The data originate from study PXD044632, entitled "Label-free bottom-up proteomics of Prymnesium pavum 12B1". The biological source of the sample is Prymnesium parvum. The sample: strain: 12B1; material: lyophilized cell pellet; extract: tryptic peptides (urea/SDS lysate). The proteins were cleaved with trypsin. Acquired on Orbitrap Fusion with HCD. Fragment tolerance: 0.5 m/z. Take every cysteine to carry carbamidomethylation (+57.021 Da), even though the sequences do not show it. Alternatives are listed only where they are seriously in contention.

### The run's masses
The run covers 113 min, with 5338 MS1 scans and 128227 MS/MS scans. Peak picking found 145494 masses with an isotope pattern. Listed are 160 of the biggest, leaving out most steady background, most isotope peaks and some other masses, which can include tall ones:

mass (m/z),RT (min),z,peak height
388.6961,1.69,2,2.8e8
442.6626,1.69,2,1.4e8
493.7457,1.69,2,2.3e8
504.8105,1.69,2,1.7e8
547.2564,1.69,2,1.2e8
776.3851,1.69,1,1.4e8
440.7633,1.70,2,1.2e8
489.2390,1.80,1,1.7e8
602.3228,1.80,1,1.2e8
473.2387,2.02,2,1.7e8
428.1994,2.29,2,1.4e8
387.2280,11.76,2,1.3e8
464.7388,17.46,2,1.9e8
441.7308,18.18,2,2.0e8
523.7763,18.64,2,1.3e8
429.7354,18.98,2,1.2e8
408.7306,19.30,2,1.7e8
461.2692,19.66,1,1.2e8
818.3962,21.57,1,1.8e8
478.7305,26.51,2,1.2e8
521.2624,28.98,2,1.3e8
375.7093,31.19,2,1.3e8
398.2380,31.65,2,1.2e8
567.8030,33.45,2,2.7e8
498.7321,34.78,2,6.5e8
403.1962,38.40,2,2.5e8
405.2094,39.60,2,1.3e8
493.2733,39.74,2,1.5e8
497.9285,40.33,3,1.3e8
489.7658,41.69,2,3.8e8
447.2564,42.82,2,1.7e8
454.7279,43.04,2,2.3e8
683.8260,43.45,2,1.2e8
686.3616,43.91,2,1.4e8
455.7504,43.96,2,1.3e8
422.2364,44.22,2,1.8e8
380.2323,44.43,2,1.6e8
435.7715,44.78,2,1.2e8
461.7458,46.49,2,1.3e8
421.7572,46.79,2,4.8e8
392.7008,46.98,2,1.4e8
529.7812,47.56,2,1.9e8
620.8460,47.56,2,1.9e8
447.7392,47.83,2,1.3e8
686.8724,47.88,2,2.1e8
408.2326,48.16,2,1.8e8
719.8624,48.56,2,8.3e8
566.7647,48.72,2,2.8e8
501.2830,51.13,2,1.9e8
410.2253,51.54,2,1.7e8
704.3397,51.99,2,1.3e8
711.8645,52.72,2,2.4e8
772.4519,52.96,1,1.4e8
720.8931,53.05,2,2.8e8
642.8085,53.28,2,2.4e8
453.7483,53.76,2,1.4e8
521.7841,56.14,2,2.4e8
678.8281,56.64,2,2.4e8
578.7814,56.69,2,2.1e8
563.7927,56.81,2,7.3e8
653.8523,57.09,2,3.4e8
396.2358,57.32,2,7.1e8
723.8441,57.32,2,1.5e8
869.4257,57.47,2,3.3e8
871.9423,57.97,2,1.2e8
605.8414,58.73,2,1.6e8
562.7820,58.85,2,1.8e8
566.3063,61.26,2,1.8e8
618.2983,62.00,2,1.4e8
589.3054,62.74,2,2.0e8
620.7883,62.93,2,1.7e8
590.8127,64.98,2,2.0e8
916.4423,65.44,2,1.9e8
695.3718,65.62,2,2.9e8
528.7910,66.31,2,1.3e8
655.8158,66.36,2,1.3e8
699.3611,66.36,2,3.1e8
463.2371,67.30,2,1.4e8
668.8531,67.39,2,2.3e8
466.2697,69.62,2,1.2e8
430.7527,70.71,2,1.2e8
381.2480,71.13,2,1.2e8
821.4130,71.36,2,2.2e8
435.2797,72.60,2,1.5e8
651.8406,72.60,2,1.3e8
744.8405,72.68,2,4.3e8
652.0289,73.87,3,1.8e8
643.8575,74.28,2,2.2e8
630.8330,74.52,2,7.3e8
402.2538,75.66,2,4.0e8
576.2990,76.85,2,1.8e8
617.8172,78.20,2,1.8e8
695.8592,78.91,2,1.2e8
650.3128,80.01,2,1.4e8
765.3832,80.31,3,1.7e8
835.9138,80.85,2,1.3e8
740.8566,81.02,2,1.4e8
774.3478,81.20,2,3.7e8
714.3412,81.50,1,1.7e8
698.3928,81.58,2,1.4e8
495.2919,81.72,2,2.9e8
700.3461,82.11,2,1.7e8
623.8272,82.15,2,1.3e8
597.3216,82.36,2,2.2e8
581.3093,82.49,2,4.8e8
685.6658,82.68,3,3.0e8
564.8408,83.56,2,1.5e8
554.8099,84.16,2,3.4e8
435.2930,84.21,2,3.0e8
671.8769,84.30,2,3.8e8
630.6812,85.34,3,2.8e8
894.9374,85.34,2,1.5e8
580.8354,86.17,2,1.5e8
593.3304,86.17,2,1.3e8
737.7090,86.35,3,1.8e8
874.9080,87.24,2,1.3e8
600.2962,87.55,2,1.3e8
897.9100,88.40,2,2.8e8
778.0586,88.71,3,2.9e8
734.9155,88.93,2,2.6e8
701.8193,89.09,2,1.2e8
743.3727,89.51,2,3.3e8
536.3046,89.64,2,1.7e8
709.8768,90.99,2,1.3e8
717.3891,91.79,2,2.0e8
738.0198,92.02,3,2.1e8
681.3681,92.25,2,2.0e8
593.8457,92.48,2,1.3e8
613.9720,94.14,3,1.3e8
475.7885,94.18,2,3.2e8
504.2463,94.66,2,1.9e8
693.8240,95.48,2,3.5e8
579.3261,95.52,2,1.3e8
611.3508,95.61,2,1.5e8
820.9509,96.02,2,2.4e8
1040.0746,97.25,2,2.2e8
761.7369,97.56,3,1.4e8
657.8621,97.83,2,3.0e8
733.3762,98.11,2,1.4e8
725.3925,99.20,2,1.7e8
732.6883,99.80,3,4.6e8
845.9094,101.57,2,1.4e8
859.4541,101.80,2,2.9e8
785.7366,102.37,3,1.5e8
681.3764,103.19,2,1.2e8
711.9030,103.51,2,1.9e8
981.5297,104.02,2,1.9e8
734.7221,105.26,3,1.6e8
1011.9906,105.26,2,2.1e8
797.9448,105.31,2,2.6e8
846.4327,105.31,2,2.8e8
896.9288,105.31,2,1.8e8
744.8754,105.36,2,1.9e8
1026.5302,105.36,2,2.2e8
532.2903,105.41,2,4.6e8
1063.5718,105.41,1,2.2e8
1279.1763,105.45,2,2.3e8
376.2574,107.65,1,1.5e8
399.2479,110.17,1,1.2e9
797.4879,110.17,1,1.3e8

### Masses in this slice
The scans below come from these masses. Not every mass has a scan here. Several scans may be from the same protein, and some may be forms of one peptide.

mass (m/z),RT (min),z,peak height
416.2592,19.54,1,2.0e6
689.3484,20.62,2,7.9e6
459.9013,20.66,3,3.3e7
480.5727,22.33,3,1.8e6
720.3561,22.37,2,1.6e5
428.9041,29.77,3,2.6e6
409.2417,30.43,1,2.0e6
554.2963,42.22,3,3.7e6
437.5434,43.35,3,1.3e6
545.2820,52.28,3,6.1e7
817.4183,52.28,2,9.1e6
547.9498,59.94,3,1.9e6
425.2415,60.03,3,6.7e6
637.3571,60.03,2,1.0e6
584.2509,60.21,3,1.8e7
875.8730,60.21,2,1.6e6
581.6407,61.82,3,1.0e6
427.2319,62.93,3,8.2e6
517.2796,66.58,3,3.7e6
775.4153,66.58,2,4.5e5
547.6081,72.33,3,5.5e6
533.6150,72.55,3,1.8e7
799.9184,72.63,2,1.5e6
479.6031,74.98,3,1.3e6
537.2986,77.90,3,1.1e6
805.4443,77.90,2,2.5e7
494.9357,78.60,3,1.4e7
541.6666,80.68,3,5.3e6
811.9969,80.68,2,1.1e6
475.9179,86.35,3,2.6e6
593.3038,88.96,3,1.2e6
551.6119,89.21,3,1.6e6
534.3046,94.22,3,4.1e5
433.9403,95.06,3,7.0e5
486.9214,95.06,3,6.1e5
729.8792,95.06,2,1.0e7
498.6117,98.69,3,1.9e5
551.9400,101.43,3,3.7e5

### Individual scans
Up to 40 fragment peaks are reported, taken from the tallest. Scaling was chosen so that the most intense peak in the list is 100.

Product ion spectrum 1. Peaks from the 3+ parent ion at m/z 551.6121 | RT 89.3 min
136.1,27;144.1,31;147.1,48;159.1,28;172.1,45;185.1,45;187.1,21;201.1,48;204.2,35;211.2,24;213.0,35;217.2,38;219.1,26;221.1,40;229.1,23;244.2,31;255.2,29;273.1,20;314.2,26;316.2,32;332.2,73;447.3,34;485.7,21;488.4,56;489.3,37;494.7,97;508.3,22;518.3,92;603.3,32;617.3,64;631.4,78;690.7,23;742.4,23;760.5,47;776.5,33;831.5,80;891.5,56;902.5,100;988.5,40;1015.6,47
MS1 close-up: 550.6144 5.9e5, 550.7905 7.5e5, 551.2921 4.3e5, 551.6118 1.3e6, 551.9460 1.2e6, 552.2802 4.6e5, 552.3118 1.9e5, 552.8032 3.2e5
Candidate peptides:
#1 NGTFSMLAAELADKGK (confident, 99%)
Protein: ABC transporter domain-containing protein (AB1Y20_005877, A0AB34J0P1)
Identified fragments: 147.1 = y1, 204.2 = y2, 332.2 = y3, 447.3 = y4, 518.3 = y5, 631.4 = y6, 316.2 = y6++, 760.5 = y7, 831.5 = y8, 902.5 = y9, 1015.6 = y10, 508.3 = y10++, 617.3 = y12++, 690.7 = y13++, 494.7 = y14+++, 172.1 = b2, 273.1 = b3, 187.1 = y2-NH3, 314.2 = y3-H2O, 742.4 = y7-H2O, 255.2 = b3-H2O, 144.1 = a2

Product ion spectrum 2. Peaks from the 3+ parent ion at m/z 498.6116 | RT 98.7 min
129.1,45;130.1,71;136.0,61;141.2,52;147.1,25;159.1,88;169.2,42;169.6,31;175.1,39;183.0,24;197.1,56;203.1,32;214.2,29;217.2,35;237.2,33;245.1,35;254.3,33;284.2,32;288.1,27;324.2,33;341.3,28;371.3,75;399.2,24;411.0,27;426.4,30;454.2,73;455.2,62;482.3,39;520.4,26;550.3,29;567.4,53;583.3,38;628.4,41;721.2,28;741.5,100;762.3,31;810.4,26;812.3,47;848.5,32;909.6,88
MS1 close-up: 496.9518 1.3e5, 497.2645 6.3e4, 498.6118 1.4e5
Candidate peptides:
#1 QLVMLPALWASHK (confident, 99%)
Protein: Inorganic phosphate transporter (AB1Y20_018561, A0AB34JQ98)
Identified fragments: 147.1 = y1, 284.2 = y2, 371.3 = y3, 628.4 = y5, 741.5 = y6, 909.6 = y8, 341.3 = b3, 129.1 = y1-H2O, 567.4 = b5-H2O, 214.2 = a2, 159.1 = imm(W)

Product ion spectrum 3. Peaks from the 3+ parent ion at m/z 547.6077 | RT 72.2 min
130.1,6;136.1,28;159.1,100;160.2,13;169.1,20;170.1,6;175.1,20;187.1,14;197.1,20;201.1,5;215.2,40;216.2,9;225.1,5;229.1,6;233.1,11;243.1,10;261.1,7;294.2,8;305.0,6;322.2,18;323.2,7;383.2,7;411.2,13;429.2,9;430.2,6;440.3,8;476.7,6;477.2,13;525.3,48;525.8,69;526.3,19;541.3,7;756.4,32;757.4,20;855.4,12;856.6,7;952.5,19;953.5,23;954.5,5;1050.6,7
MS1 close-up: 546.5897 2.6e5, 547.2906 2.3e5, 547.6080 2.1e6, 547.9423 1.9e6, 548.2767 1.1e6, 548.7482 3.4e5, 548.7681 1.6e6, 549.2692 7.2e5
Candidate peptides:
#1 ELWYPPVGGTTGAHR (confident, 99%)
Protein: Uncharacterized protein (AB1Y20_015150, A0AB34JZJ6)
Identified fragments: 175.1 = y1, 383.2 = y3, 440.3 = y4, 541.3 = y5, 855.4 = y9, 952.5 = y10, 477.2 = y10++, 525.3 = y11++, 243.1 = b2, 429.2 = b3, 294.2 = y2-H2O, 225.1 = b2-H2O, 411.2 = b3-H2O, 215.2 = a2, 756.4 = y14++ or y8, 136.1 = imm(Y), 159.1 = imm(W), 856.6 = y9 isotope

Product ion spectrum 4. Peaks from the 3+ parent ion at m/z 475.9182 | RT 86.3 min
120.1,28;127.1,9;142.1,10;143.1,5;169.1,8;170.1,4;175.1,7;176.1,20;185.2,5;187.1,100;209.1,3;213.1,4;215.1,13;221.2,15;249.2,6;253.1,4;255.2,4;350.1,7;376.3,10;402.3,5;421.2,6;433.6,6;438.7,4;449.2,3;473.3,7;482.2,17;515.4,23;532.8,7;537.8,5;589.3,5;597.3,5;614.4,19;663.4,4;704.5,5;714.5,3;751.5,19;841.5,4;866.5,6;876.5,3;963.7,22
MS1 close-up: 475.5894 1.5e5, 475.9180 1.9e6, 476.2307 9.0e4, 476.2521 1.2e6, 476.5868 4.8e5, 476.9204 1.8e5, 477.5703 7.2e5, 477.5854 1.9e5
Candidate peptides:
#1 DVFTPDHVLNLR (confident, 99%)
Protein: Amidophosphoribosyltransferase (AB1Y20_022375, A0AB34JIM6)
Identified fragments: 175.1 = y1, 402.3 = y3, 515.4 = y4, 614.4 = y5, 751.5 = y6, 376.3 = y6++, 866.5 = y7, 963.7 = y8, 482.2 = y8++, 532.8 = y9++, 215.1 = b2, 473.3 = y8-H2O++, 187.1 = a2, 120.1 = imm(F)

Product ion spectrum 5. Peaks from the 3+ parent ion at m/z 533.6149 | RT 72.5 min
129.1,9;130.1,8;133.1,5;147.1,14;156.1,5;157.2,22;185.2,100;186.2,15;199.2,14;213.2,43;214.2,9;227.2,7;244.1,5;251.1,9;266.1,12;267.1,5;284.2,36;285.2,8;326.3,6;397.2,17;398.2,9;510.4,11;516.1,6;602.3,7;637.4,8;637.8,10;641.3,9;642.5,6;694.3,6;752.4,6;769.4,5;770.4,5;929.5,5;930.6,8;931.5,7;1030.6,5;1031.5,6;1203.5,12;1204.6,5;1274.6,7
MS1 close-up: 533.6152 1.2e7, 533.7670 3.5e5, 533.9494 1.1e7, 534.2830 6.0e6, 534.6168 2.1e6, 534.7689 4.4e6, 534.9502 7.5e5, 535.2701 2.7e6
Candidate peptides:
#1 VLLAGDTCQMIIHK (confident, 99%)
Protein: DUF6815 domain-containing protein (AB1Y20_002247, A0AB34J8L2)
Identified fragments: 147.1 = y1, 284.2 = y2, 397.2 = y3, 510.4 = y4, 641.3 = y5, 769.4 = y6, 929.5 = y7, 1030.6 = y8, 516.1 = y8++, 637.8 = y11++, 213.2 = b2, 326.3 = b3, 129.1 = y1-H2O, 266.1 = y2-H2O, 752.4 = y6-NH3, 185.2 = a2, 199.2 = y3++ or b4++

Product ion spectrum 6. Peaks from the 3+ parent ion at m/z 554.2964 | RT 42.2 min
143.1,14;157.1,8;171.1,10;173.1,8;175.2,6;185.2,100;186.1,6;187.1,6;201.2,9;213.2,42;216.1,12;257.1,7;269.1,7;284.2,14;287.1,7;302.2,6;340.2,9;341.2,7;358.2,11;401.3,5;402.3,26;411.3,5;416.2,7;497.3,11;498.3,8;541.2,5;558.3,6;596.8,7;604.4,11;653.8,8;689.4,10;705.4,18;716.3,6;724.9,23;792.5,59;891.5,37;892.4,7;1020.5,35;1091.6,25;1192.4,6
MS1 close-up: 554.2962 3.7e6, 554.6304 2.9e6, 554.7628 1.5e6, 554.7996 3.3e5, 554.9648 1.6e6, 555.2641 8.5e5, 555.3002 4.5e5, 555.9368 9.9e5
Candidate peptides:
#1 VLAANTAEVSTSDVRK (confident, 99%)
Protein: Uncharacterized protein (AB1Y20_008974, A0AB34K2I1)
Identified fragments: 402.3 = y3, 604.4 = y5, 705.4 = y6, 792.5 = y7, 891.5 = y8, 1020.5 = y9, 1091.6 = y10, 596.8 = y11++, 653.8 = y12++, 689.4 = y13++, 724.9 = y14++, 213.2 = b2, 284.2 = b3, 185.2 = a2, 892.4 = y8 isotope

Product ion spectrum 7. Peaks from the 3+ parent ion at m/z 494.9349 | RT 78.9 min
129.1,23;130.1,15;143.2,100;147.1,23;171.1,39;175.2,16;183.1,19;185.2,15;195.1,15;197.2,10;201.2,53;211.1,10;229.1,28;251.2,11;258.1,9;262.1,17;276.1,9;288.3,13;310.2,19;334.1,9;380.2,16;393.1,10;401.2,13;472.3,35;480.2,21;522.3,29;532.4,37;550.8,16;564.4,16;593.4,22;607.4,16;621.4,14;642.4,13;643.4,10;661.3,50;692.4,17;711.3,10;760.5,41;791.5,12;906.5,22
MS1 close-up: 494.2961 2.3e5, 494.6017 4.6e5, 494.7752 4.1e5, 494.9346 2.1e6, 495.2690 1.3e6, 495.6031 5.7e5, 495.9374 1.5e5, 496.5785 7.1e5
Candidate peptides:
#1 AVVLGHDVVLSMDK (confident, 99%)
Protein: ABC transporter domain-containing protein (AB1Y20_007503, A0AB34IXV1)
Identified fragments: 147.1 = y1, 262.1 = y2, 393.1 = y3, 197.2 = y3++, 480.2 = y4, 593.4 = y5, 906.5 = y8, 522.3 = y9++, 550.8 = y10++, 607.4 = y11++, 171.1 = b2, 129.1 = y1-H2O, 143.2 = a2, 692.4 = y6 or b7, 791.5 = y7 or b8

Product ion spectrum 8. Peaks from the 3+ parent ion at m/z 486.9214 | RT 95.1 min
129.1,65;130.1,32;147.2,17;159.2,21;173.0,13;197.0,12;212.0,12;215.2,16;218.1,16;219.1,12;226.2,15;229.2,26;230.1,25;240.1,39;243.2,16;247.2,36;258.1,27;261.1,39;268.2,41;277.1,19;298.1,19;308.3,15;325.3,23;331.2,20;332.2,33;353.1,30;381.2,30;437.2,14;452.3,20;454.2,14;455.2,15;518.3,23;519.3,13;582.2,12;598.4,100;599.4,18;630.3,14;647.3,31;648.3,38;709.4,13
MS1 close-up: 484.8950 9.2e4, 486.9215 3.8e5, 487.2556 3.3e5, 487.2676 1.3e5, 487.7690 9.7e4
Candidate peptides:
#1 EQLTQLVEWANK (confident, 99%)
Protein: Aminotransferase class I/classII large domain-containing protein (AB1Y20_015274, A0AB34JX97)
Identified fragments: 147.2 = y1, 261.1 = y2, 332.2 = y3, 518.3 = y4, 647.3 = y5, 258.1 = b2, 129.1 = y1-H2O, 243.2 = y2-H2O, 630.3 = y5-NH3, 454.2 = b4-H2O, 455.2 = b4-NH3, 159.2 = imm(W)

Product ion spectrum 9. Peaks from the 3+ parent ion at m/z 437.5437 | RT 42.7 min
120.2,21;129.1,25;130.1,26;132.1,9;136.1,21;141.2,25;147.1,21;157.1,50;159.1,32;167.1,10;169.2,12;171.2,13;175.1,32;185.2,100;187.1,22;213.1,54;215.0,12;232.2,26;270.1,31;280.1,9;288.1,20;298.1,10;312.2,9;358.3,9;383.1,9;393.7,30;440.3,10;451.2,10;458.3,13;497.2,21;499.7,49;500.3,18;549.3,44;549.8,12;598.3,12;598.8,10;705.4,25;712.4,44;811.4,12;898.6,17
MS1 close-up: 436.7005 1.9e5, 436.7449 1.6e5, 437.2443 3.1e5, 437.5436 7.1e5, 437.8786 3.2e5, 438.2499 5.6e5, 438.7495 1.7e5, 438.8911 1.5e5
Candidate peptides:
#1 EWPSVGGTGGAHR (confident, 99%)
Protein: Uncharacterized protein (AB1Y20_015150, A0AB34JZJ6)
Identified fragments: 175.1 = y1, 312.2 = y2, 383.1 = y3, 440.3 = y4, 497.2 = y5, 598.3 = y6, 712.4 = y8, 811.4 = y9, 898.6 = y10, 500.3 = b4, 298.1 = b2-H2O, 288.1 = a2, 157.1 = y1-H2O or y2++, 159.1 = imm(W)

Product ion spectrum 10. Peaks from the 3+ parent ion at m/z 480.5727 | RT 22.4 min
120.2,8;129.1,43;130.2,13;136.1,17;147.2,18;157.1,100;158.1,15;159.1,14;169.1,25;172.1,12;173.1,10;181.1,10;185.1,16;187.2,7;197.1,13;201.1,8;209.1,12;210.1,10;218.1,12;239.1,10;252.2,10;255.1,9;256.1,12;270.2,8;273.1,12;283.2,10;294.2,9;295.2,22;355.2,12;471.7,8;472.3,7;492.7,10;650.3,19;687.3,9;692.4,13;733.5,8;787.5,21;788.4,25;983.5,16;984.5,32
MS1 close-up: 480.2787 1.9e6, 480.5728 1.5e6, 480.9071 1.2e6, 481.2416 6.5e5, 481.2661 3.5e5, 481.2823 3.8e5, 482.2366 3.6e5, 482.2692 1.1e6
Candidate peptides:
#1 AINGTPVTSDEHAK (probable, 90%)
Protein: PDZ domain-containing protein (AB1Y20_016104, A0AB34K2N4)
Identified fragments: 147.2 = y1, 218.1 = y2, 355.2 = y3, 787.5 = y7, 983.5 = y9, 492.7 = y9++, 185.1 = b2, 129.1 = y1-H2O, 201.1 = y2-NH3, 157.1 = a2

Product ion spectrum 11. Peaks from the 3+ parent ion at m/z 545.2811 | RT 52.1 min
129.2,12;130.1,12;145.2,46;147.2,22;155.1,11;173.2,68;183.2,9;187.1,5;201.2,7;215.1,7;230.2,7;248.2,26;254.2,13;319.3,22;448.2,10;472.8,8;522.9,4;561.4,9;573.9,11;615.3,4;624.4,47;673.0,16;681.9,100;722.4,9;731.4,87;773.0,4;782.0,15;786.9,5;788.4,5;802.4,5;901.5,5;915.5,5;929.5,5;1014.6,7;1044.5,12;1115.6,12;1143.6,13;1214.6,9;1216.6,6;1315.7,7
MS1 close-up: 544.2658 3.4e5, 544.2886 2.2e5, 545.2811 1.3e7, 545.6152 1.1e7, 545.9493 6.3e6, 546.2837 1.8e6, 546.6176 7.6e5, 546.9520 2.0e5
Candidate peptides:
#1 ATVDTSDRNILEATK (confident, 99%)
Protein: Uncharacterized protein (AB1Y20_008974, A0AB34K2I1)
Identified fragments: 147.2 = y1, 248.2 = y2, 319.3 = y3, 448.2 = y4, 561.4 = y5, 788.4 = y7, 472.8 = y8++, 573.9 = y10++, 624.4 = y11++, 681.9 = y12++, 731.4 = y13++, 782.0 = y14++, 173.2 = b2, 1315.7 = b12, 129.2 = y1-H2O, 130.1 = y1-NH3, 230.2 = y2-H2O, 615.3 = y11-H2O++, 673.0 = y12-H2O++, 722.4 = y13-H2O++, 773.0 = y14-H2O++, 155.1 = b2-H2O, 254.2 = b3-H2O, 145.2 = a2

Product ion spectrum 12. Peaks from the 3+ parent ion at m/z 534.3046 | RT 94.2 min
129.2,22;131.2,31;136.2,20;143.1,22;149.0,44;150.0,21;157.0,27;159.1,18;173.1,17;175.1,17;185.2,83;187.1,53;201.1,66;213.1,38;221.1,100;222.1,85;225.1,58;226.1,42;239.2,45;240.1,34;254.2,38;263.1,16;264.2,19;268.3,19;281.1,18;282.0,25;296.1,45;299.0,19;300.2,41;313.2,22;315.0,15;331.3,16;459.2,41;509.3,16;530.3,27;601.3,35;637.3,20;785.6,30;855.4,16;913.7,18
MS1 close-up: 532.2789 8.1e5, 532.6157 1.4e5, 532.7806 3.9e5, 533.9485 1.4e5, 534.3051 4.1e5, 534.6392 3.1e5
Candidate peptides:
#1 ASLVSVMQAIAAPSKK (probable, 90%)
Protein: Uncharacterized protein (AB1Y20_021944, A0AB34JFN8)
Identified fragments: 459.2 = y4, 530.3 = y5, 601.3 = y6, 785.6 = y8, 913.7 = y9, 159.1 = b2, 129.2 = y1-H2O, 254.2 = b3-H2O, 131.2 = a2

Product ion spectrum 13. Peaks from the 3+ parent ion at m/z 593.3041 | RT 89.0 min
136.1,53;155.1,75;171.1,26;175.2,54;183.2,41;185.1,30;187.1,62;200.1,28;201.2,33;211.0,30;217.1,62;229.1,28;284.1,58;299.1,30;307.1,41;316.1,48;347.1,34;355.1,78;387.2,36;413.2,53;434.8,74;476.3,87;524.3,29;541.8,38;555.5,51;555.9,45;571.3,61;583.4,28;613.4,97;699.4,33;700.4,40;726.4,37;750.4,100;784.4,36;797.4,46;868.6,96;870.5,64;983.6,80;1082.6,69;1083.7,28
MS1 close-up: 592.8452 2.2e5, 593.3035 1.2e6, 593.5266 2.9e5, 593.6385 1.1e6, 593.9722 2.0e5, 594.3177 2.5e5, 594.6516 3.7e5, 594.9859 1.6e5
Candidate peptides:
#1 LPGEEAVVDAALHETAR (confident, 99%)
Protein: Uncharacterized protein (AB1Y20_008642, A0AB34ITM8)
Identified fragments: 175.2 = y1, 347.1 = y3, 476.3 = y4, 613.4 = y5, 726.4 = y6, 797.4 = y7, 868.6 = y8, 434.8 = y8++, 983.6 = y9, 1082.6 = y10, 541.8 = y10++, 784.4 = y15++, 555.9 = y16+++, 211.0 = b2, 583.4 = b12++, 229.1 = y2-NH3, 183.2 = a2, 1083.7 = y10 isotope

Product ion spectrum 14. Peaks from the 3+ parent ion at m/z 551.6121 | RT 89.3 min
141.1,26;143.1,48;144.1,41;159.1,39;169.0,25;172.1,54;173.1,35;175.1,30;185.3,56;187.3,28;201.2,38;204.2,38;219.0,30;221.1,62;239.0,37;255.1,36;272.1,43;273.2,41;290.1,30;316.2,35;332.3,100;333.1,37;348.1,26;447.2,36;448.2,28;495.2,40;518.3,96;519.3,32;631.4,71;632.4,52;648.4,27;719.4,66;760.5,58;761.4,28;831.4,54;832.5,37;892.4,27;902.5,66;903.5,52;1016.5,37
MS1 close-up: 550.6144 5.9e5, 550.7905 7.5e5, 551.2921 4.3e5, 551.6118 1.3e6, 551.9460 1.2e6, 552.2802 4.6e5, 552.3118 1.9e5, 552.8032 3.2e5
Same precursor as scan 1 and at about the same time. Shared peaks include scan 1's b2, y2, y3, y5, y6, y7, y8 and y9.
Candidate peptides:
#1 NGTFSMLAAELADKGK (confident, 99%)
Protein: ABC transporter domain-containing protein (AB1Y20_005877, A0AB34J0P1)
Identified fragments: 204.2 = y2, 332.3 = y3, 518.3 = y5, 631.4 = y6, 760.5 = y7, 831.4 = y8, 902.5 = y9, 172.1 = b2, 255.1 = b3-H2O, 447.2 = y4 or b9++, 519.3 = y5 isotope, 761.4 = y7 isotope

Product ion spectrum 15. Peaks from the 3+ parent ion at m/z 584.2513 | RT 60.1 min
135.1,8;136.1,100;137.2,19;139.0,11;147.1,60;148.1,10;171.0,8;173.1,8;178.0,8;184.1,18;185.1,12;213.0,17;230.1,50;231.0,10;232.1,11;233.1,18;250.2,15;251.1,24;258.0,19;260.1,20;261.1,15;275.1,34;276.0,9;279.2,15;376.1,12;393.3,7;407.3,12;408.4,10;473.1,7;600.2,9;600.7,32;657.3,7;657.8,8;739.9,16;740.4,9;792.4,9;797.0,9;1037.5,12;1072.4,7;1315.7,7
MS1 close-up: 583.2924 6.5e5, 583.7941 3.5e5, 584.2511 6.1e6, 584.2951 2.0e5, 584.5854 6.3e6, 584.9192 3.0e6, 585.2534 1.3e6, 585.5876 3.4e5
Candidate peptides:
#1 CNYDYNENRDFLK (confident, 99%)
Protein: Uncharacterized protein (AB1Y20_008974, A0AB34K2I1)
Identified fragments: 147.1 = y1, 260.1 = y2, 407.3 = y3, 792.4 = y6, 600.2 = y9++, 657.8 = y10++, 275.1 = b2, 258.0 = b2-NH3, 136.1 = imm(Y)

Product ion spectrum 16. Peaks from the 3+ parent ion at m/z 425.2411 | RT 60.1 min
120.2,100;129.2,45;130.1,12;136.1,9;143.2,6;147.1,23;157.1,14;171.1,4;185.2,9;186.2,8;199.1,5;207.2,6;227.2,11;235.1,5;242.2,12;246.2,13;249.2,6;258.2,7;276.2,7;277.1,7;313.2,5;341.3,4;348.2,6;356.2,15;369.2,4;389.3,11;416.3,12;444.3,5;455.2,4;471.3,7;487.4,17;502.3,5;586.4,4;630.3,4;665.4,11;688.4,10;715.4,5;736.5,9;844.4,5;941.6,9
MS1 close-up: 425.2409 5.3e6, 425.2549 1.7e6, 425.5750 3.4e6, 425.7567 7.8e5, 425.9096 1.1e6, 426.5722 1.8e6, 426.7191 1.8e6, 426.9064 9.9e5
Candidate peptides:
#1 FGKPEEVAGLVK (confident, 99%)
Protein: 3-oxoacyl-[acyl-carrier-protein] reductase (AB1Y20_021028, A0AB34JHM0)
Identified fragments: 147.1 = y1, 246.2 = y2, 416.3 = y4, 487.4 = y5, 586.4 = y6, 715.4 = y7, 844.4 = y8, 941.6 = y9, 471.3 = y9++, 688.4 = b6, 129.2 = y1-H2O, 341.3 = y3-H2O, 120.2 = imm(F)

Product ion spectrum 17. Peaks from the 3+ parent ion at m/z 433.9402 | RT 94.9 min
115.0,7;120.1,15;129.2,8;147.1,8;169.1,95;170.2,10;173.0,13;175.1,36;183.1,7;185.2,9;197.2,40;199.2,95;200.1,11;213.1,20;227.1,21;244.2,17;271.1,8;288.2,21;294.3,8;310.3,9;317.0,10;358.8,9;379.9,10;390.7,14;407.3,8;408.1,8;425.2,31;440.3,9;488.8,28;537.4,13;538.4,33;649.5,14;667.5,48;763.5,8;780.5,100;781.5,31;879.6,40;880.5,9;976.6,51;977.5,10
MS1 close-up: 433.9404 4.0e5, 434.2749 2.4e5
Candidate peptides:
#1 LLPPVLELHLR (confident, 99%)
Protein: ubiquitinyl hydrolase 1 (AB1Y20_003766, A0AB34J5M5)
Identified fragments: 175.1 = y1, 288.2 = y2, 425.2 = y3, 213.1 = y3++, 538.4 = y4, 667.5 = y5, 780.5 = y6, 390.7 = y6++, 879.6 = y7, 440.3 = y7++, 976.6 = y8, 488.8 = y8++, 537.4 = y9++, 358.8 = y9+++, 227.1 = b2, 271.1 = y2-NH3, 407.3 = y3-H2O, 763.5 = y6-NH3, 199.2 = a2, 781.5 = y6 isotope, 880.5 = y7 isotope, 977.5 = y8 isotope

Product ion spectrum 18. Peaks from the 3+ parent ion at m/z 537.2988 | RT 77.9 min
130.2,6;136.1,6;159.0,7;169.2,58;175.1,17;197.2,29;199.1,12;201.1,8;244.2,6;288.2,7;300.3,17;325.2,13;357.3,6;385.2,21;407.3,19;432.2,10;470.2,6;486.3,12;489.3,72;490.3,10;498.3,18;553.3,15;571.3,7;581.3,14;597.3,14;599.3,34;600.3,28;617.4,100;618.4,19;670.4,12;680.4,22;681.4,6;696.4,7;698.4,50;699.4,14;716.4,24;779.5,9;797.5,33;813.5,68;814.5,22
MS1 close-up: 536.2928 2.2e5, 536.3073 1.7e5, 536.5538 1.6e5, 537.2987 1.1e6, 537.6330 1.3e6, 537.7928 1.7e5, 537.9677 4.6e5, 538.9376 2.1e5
Candidate peptides:
#1 TPTGELVVPVQGGSLR (confident, 99%)
Protein: Beta-mannosidase (AB1Y20_017485, A0AB34JNK7)
Identified fragments: 175.1 = y1, 288.2 = y2, 432.2 = y4, 489.3 = y5, 617.4 = y6, 716.4 = y7, 813.5 = y8, 407.3 = y8++, 199.1 = b2, 300.3 = b3, 486.3 = b5, 599.3 = b6, 698.4 = b7, 797.5 = b8, 581.3 = b6-H2O, 680.4 = b7-H2O, 779.5 = b8-H2O, 571.3 = a6, 490.3 = y5 isotope, 681.4 = b7-H2O isotope, 814.5 = y8 isotope

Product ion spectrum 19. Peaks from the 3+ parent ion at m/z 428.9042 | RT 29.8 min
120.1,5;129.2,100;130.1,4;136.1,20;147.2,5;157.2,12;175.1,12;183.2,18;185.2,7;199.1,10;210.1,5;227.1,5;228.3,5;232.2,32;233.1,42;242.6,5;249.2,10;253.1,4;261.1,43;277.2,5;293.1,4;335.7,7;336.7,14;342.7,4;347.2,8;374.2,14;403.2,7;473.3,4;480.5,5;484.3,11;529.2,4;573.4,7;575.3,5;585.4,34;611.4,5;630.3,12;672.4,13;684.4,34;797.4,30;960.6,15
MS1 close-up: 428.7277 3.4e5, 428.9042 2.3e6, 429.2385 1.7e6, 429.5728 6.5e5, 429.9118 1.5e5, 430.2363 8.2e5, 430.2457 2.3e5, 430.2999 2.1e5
Candidate peptides:
#1 KVPYIVTHDGR (confident, 99%)
Protein: 40S ribosomal protein S4 (AB1Y20_009861, A0AB34K5G3)
Identified fragments: 175.1 = y1, 232.2 = y2, 347.2 = y3, 484.3 = y4, 242.6 = y4++, 585.4 = y5, 293.1 = y5++, 684.4 = y6, 342.7 = y6++, 797.4 = y7, 960.6 = y8, 529.2 = y9++, 228.3 = b2, 157.2 = y1-H2O, 210.1 = b2-H2O, 672.4 = a6, 136.1 = imm(Y)

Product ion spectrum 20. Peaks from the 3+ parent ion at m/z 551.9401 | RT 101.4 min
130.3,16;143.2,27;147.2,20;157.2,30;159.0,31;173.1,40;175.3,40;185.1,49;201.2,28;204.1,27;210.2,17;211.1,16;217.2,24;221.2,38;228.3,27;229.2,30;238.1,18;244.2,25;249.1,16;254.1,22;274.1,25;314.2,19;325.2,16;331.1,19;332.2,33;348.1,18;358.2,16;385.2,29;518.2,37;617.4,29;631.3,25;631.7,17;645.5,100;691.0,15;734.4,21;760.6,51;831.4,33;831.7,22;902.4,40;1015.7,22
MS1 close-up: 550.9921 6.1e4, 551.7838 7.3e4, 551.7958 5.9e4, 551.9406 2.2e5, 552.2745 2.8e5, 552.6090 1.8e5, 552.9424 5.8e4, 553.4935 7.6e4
Relative to scan 1, the neutral mass is about 0.98 Da heavier. The peaks in common include that scan's y5, y6, y7, y8, y9, y10, y12++ and y13++.
Candidate peptides:
#1 N[Deamidated]GTFSMLAAELADKGK (probable, 95%)
Protein: ABC transporter domain-containing protein (AB1Y20_005877, A0AB34J0P1)
Identified fragments: 147.2 = y1, 204.1 = y2, 332.2 = y3, 518.2 = y5, 631.3 = y6, 760.6 = y7, 831.4 = y8, 902.4 = y9, 1015.7 = y10, 617.4 = y12++, 691.0 = y13++, 173.1 = b2, 274.1 = b3, 314.2 = y3-H2O, 734.4 = b7-H2O

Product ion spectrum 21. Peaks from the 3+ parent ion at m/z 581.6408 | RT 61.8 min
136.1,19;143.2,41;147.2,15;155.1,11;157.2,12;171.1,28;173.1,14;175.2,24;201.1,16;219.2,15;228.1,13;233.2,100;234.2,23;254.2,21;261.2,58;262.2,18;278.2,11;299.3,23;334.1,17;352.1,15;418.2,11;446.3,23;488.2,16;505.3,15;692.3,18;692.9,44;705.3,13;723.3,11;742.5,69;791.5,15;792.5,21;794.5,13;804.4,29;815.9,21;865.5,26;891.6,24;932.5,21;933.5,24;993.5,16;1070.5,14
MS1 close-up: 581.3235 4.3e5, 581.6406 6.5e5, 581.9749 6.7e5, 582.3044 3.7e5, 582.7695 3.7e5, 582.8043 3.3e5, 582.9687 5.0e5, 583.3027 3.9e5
Candidate peptides:
#1 IFVGGLSHQTQESALR (confident, 99%)
Protein: RRM domain-containing protein (AB1Y20_017576, A0AB34JPF0)
Identified fragments: 175.2 = y1, 446.3 = y4, 804.4 = y7, 932.5 = y8, 692.3 = y13++, 261.2 = b2, 157.2 = y1-H2O, 233.2 = a2

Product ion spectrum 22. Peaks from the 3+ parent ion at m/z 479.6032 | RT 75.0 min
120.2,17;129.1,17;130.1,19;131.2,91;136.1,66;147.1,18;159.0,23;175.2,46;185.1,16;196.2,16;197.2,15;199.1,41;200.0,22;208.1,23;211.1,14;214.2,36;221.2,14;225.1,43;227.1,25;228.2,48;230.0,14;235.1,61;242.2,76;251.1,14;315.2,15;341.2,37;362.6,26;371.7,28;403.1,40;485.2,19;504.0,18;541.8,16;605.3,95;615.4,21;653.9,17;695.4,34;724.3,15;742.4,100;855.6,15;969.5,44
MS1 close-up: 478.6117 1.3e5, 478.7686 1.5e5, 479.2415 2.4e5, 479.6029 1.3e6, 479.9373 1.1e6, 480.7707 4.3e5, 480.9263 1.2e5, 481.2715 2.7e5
Candidate peptides:
#1 LQILNIHTTPMR (confident, 99%)
Protein: Vesicle-fusing ATPase (AB1Y20_018305, A0AB34JP80)
Identified fragments: 175.2 = y1, 403.1 = y3, 504.0 = y4, 605.3 = y5, 742.4 = y6, 371.7 = y6++, 855.6 = y7, 969.5 = y8, 485.2 = y8++, 541.8 = y9++, 242.2 = b2, 695.4 = b6, 724.3 = y6-H2O, 225.1 = b2-NH3, 214.2 = a2

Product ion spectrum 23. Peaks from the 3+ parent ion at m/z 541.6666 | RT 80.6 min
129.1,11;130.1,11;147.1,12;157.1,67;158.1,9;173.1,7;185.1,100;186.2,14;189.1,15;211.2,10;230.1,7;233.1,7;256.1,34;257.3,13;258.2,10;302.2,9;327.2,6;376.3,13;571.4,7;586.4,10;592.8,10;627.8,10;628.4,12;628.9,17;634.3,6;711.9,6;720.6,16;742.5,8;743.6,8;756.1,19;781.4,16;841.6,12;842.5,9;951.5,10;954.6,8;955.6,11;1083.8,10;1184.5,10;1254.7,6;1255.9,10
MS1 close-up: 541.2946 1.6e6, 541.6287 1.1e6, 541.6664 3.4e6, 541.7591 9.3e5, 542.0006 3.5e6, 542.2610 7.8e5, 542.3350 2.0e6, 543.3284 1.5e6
Candidate peptides:
#1 IAALATQLVRPLTQK (confident, 99%)
Protein: ABC transporter domain-containing protein (AB1Y20_005877, A0AB34J0P1)
Identified fragments: 147.1 = y1, 376.3 = y3, 189.1 = y3++, 586.4 = y5, 742.5 = y6, 841.6 = y7, 954.6 = y8, 592.8 = y10++, 1254.7 = y11, 628.4 = y11++, 185.1 = b2, 256.1 = b3, 129.1 = y1-H2O, 130.1 = y1-NH3, 711.9 = y13-NH3++, 157.1 = a2

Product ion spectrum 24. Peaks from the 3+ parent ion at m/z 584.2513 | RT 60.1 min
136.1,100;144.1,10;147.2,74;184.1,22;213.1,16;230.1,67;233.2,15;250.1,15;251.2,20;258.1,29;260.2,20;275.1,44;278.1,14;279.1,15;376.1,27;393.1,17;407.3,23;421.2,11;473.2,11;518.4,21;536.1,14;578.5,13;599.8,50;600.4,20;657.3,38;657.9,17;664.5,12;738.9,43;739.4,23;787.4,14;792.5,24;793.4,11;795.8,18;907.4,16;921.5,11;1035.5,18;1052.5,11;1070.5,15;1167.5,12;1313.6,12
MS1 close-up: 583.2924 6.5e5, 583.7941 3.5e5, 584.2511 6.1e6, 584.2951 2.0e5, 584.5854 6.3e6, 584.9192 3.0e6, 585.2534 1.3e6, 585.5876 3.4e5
Same precursor as scan 15 and at about the same time. Recurring here: scan 15's b2, y1, y2, y3, y6, y9++ and y10++.
Candidate peptides:
#1 CNYDYNENRDFLK (confident, 99%)
Protein: Uncharacterized protein (AB1Y20_008974, A0AB34K2I1)
Identified fragments: 147.2 = y1, 260.2 = y2, 407.3 = y3, 792.5 = y6, 921.5 = y7, 1035.5 = y8, 518.4 = y8++, 599.8 = y9++, 1313.6 = y10, 657.3 = y10++, 738.9 = y11++, 795.8 = y12++, 275.1 = b2, 258.1 = b2-NH3, 421.2 = b3-NH3, 536.1 = b4-NH3, 578.5 = precursor-H2O+++, 136.1 = imm(Y), 793.4 = y6 isotope

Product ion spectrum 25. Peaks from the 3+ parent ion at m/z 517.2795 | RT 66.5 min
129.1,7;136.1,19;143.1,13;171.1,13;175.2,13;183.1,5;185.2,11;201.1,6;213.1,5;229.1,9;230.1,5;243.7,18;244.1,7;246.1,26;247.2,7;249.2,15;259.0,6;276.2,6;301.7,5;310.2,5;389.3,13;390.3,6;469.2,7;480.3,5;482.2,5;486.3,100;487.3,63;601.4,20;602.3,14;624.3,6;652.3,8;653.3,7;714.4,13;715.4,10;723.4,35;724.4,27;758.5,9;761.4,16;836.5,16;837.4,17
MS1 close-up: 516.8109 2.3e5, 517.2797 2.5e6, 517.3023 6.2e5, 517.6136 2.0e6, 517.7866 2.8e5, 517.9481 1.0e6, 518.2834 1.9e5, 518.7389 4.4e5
Candidate peptides:
#1 VAATHGDAILDPLTR (confident, 99%)
Protein: Amidophosphoribosyltransferase (AB1Y20_022375, A0AB34JIM6)
Identified fragments: 175.2 = y1, 276.2 = y2, 389.3 = y3, 486.3 = y4, 243.7 = y4++, 601.4 = y5, 714.4 = y6, 171.1 = b2, 480.3 = b5, 652.3 = b7, 723.4 = b8, 836.5 = b9, 469.2 = y4-NH3, 143.1 = a2

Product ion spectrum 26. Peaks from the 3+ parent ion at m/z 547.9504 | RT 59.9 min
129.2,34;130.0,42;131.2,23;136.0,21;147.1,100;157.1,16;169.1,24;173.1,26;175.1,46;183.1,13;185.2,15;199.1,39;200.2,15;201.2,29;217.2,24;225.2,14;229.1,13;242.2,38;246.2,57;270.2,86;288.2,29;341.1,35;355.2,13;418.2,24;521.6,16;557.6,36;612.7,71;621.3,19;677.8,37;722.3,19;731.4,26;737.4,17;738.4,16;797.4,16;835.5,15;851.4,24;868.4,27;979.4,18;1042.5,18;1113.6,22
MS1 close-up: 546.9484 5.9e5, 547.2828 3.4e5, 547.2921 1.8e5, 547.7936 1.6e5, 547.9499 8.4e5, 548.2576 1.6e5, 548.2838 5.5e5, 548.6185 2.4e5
Candidate peptides:
#1 SSLLQASSHGDALEVK (confident, 99%)
Protein: PDZ domain-containing protein (AB1Y20_016104, A0AB34K2N4)
Identified fragments: 246.2 = y2, 731.4 = y7, 868.4 = y8, 1042.5 = y10, 521.6 = y10++, 1113.6 = y11, 557.6 = y11++, 621.3 = y12++, 677.8 = y13++, 175.1 = b2, 288.2 = b3, 201.2 = b4++, 229.1 = y2-NH3, 851.4 = y8-NH3, 157.1 = b2-H2O, 270.2 = b3-H2O, 147.1 = y1 or a2

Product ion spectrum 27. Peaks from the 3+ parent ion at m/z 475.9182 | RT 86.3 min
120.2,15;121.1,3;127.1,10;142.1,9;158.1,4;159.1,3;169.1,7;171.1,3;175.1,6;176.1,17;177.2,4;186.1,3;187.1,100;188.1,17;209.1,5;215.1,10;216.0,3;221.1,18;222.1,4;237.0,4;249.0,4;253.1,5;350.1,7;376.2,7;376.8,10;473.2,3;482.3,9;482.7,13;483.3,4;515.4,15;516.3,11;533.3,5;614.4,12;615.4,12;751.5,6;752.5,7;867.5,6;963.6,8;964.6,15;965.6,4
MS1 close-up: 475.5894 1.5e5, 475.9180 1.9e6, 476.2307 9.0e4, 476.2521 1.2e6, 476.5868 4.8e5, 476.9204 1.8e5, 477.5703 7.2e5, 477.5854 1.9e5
Same precursor as scan 4 and at about the same time. Recurring here: that scan's b2, y1, y4, y5, y6, y6++, y8 and y8++.
Candidate peptides:
#1 DVFTPDHVLNLR (confident, 99%)
Protein: Amidophosphoribosyltransferase (AB1Y20_022375, A0AB34JIM6)
Identified fragments: 175.1 = y1, 515.4 = y4, 614.4 = y5, 751.5 = y6, 376.2 = y6++, 963.6 = y8, 482.7 = y8++, 533.3 = y9++, 215.1 = b2, 158.1 = y1-NH3, 187.1 = a2, 120.2 = imm(F)

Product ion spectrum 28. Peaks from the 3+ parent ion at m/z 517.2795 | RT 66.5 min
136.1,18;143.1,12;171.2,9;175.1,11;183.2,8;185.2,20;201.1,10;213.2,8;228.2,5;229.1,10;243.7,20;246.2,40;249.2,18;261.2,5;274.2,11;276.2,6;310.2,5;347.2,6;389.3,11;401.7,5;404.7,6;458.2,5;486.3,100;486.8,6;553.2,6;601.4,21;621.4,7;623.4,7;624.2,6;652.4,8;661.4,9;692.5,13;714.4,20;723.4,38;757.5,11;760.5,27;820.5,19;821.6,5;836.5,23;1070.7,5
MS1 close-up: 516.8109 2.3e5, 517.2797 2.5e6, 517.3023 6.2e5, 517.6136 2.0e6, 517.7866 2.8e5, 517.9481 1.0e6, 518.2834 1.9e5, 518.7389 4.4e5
The same precursor as scan 25 and at about the same time. The peaks in common include that scan's b9, y1, y2, y3, y4, y4++, y5 and y6.
Candidate peptides:
#1 VAATHGDAILDPLTR (confident, 99%)
Protein: Amidophosphoribosyltransferase (AB1Y20_022375, A0AB34JIM6)
Identified fragments: 175.1 = y1, 276.2 = y2, 389.3 = y3, 486.3 = y4, 243.7 = y4++, 601.4 = y5, 714.4 = y6, 1070.7 = y10, 171.2 = b2, 652.4 = b7, 723.4 = b8, 836.5 = b9, 143.1 = a2

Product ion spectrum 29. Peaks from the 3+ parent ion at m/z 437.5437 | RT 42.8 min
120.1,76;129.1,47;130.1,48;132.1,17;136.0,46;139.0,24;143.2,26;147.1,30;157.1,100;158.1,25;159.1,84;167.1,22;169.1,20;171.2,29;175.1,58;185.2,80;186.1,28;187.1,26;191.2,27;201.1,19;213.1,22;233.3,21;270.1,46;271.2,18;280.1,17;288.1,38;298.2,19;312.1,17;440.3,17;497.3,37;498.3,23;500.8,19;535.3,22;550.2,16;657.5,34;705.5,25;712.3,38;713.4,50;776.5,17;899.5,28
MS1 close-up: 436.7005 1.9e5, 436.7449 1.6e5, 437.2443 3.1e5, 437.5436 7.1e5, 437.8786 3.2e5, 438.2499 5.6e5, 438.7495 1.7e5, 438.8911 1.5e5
The same precursor as scan 9 and at about the same time. The peaks in common include scan 9's y1, y2, y4, y5 and y8.
Candidate peptides:
#1 EWPSVGGTGGAHR (confident, 99%)
Protein: Uncharacterized protein (AB1Y20_015150, A0AB34JZJ6)
Identified fragments: 175.1 = y1, 312.1 = y2, 440.3 = y4, 497.3 = y5, 712.3 = y8, 713.4 = b7, 298.2 = b2-H2O, 288.1 = a2, 157.1 = y1-H2O or y2++, 159.1 = imm(W)

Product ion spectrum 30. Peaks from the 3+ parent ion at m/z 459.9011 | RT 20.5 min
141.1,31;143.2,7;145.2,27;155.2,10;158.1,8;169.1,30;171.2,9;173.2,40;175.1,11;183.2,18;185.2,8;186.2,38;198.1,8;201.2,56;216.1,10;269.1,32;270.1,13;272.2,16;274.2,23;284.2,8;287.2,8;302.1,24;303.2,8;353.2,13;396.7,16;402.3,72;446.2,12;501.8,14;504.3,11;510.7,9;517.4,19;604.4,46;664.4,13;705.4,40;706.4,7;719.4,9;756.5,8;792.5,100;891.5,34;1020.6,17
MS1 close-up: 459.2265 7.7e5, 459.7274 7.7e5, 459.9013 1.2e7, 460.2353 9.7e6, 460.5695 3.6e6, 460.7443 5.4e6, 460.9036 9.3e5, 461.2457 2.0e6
Against scan 6, the neutral mass is about 283.19 Da lighter. Shared peaks include that scan's y3, y5, y6, y7, y8 and y9.
Candidate peptides:
#1 ANTAEVSTSDVRK (confident, 99%)
Protein: Uncharacterized protein (AB1Y20_008974, A0AB34K2I1)
Identified fragments: 402.3 = y3, 517.4 = y4, 604.4 = y5, 705.4 = y6, 353.2 = y6++, 792.5 = y7, 396.7 = y7++, 891.5 = y8, 446.2 = y8++, 1020.6 = y9, 510.7 = y9++, 186.2 = b2, 287.2 = b3, 143.2 = y2-H2O++, 169.1 = b2-NH3, 269.1 = b3-H2O, 756.5 = b8-H2O, 158.1 = a2, 706.4 = y6 isotope

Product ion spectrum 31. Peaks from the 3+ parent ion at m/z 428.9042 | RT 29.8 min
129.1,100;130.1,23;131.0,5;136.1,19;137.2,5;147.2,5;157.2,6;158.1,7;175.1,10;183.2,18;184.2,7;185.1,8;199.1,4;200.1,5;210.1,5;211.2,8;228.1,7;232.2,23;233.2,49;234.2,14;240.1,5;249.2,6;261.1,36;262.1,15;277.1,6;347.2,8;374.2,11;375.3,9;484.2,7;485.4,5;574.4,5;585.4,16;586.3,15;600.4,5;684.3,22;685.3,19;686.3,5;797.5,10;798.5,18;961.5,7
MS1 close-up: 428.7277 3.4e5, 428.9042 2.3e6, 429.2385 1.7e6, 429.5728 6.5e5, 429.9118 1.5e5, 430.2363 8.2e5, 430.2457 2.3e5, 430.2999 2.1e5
The same precursor as scan 19 and at about the same time. The peaks in common include scan 19's b2, y1, y2, y3, y4, y5, y6 and y7.
Candidate peptides:
#1 KVPYIVTHDGR (confident, 99%)
Protein: 40S ribosomal protein S4 (AB1Y20_009861, A0AB34K5G3)
Identified fragments: 175.1 = y1, 232.2 = y2, 347.2 = y3, 484.2 = y4, 585.4 = y5, 684.3 = y6, 797.5 = y7, 228.1 = b2, 157.2 = y1-H2O, 158.1 = y1-NH3, 210.1 = b2-H2O, 211.2 = b2-NH3, 136.1 = imm(Y)

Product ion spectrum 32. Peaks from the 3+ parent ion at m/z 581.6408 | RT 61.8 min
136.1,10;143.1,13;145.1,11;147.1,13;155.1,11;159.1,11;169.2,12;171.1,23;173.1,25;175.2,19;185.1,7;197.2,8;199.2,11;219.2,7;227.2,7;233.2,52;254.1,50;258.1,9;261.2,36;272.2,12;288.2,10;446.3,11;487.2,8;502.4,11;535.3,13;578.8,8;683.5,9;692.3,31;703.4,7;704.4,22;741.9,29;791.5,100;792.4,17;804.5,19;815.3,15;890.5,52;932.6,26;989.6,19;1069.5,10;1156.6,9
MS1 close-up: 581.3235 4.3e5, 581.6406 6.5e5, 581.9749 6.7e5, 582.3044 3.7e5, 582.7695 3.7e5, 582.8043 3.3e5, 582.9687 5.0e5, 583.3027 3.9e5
The same precursor as scan 21 and at about the same time. Recurring here: that scan's b2, y1, y4, y7, y8 and y13++.
Candidate peptides:
#1 IFVGGLSHQTQESALR (confident, 99%)
Protein: RRM domain-containing protein (AB1Y20_017576, A0AB34JPF0)
Identified fragments: 175.2 = y1, 288.2 = y2, 446.3 = y4, 703.4 = y6, 804.5 = y7, 932.6 = y8, 1069.5 = y9, 535.3 = y9++, 1156.6 = y10, 578.8 = y10++, 692.3 = y13++, 741.9 = y14++, 815.3 = y15++, 261.2 = b2, 683.5 = y13-H2O++, 233.2 = a2

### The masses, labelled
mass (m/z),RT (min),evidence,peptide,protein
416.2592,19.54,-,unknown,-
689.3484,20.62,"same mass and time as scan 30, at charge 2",ANTAEVSTSDVRK,Uncharacterized protein (A0AB34K2I1)
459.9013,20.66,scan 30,ANTAEVSTSDVRK,Uncharacterized protein (A0AB34K2I1)
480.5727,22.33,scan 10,AINGTPVTSDEHAK,PDZ domain-containing protein (A0AB34K2N4)
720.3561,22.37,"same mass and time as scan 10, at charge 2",AINGTPVTSDEHAK,PDZ domain-containing protein (A0AB34K2N4)
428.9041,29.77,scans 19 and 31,KVPYIVTHDGR,40S ribosomal protein S4 (A0AB34K5G3)
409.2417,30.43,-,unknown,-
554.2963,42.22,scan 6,VLAANTAEVSTSDVRK,Uncharacterized protein (A0AB34K2I1)
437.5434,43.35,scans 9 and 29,EWPSVGGTGGAHR,Uncharacterized protein (A0AB34JZJ6)
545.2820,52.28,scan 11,ATVDTSDRNILEATK,Uncharacterized protein (A0AB34K2I1)
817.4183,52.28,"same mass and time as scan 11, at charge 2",ATVDTSDRNILEATK,Uncharacterized protein (A0AB34K2I1)
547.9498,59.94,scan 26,SSLLQASSHGDALEVK,PDZ domain-containing protein (A0AB34K2N4)
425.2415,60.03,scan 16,FGKPEEVAGLVK,3-oxoacyl-[acyl-carrier-protein] reductase (A0AB34JHM0)
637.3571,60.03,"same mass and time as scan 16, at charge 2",FGKPEEVAGLVK,3-oxoacyl-[acyl-carrier-protein] reductase (A0AB34JHM0)
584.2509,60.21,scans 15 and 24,CNYDYNENRDFLK,Uncharacterized protein (A0AB34K2I1)
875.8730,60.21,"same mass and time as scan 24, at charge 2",CNYDYNENRDFLK,Uncharacterized protein (A0AB34K2I1)
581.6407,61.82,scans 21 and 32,IFVGGLSHQTQESALR,RRM domain-containing protein (A0AB34JPF0)
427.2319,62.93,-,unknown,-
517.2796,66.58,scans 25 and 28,VAATHGDAILDPLTR,Amidophosphoribosyltransferase (A0AB34JIM6)
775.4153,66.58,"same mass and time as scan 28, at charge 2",VAATHGDAILDPLTR,Amidophosphoribosyltransferase (A0AB34JIM6)
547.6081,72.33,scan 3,ELWYPPVGGTTGAHR,Uncharacterized protein (A0AB34JZJ6)
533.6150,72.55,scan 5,VLLAGDTCQMIIHK,DUF6815 domain-containing protein (A0AB34J8L2)
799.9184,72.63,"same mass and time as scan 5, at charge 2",VLLAGDTCQMIIHK,DUF6815 domain-containing protein (A0AB34J8L2)
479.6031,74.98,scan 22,LQILNIHTTPMR,Vesicle-fusing ATPase (A0AB34JP80)
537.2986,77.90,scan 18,TPTGELVVPVQGGSLR,Beta-mannosidase (A0AB34JNK7)
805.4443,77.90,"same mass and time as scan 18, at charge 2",TPTGELVVPVQGGSLR,Beta-mannosidase (A0AB34JNK7)
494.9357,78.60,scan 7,AVVLGHDVVLSMDK,ABC transporter domain-containing protein (A0AB34IXV1)
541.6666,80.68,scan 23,IAALATQLVRPLTQK,ABC transporter domain-containing protein (A0AB34J0P1)
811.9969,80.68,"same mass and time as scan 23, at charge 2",IAALATQLVRPLTQK,ABC transporter domain-containing protein (A0AB34J0P1)
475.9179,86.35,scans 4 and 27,DVFTPDHVLNLR,Amidophosphoribosyltransferase (A0AB34JIM6)
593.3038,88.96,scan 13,LPGEEAVVDAALHETAR,Uncharacterized protein (A0AB34ITM8)
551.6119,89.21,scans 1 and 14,NGTFSMLAAELADKGK,ABC transporter domain-containing protein (A0AB34J0P1)
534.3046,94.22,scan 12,ASLVSVMQAIAAPSKK,Uncharacterized protein (A0AB34JFN8)
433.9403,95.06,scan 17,LLPPVLELHLR,ubiquitinyl hydrolase 1 (A0AB34J5M5)
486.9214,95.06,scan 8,EQLTQLVEWANK,Aminotransferase class I/classII large domain-containing protein (A0AB34JX97)
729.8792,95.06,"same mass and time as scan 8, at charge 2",EQLTQLVEWANK,Aminotransferase class I/classII large domain-containing protein (A0AB34JX97)
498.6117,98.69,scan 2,QLVMLPALWASHK,Inorganic phosphate transporter (A0AB34JQ98)
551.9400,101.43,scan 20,N[Deamidated]GTFSMLAAELADKGK,ABC transporter domain-containing protein (A0AB34J0P1)

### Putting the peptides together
- Scans 1, 14, 20 and 23: 2 peptides of ABC transporter domain-containing protein (AB1Y20_005877, A0AB34J0P1). These scans cover residues 40-55 and 853-867 of its 1047 residues.
- Scans 3, 9 and 29: 2 peptides of Uncharacterized protein (AB1Y20_015150, A0AB34JZJ6). These scans cover residues 110-122 and 134-148 of its 302 residues.
- Scans 4, 25, 27 and 28: 2 peptides of Amidophosphoribosyltransferase (AB1Y20_022375, A0AB34JIM6). These scans cover residues 78-89 and 171-185 of its 582 residues.
- Scans 6, 11, 15, 24 and 30: 4 peptides of Uncharacterized protein (AB1Y20_008974, A0AB34K2I1). These scans cover residues 12-27, 53-65 and 222-236 of its 245 residues.
- Scans 10 and 26: 2 peptides of PDZ domain-containing protein (AB1Y20_016104, A0AB34K2N4). These scans cover residues 157-170 and 201-216 of its 305 residues.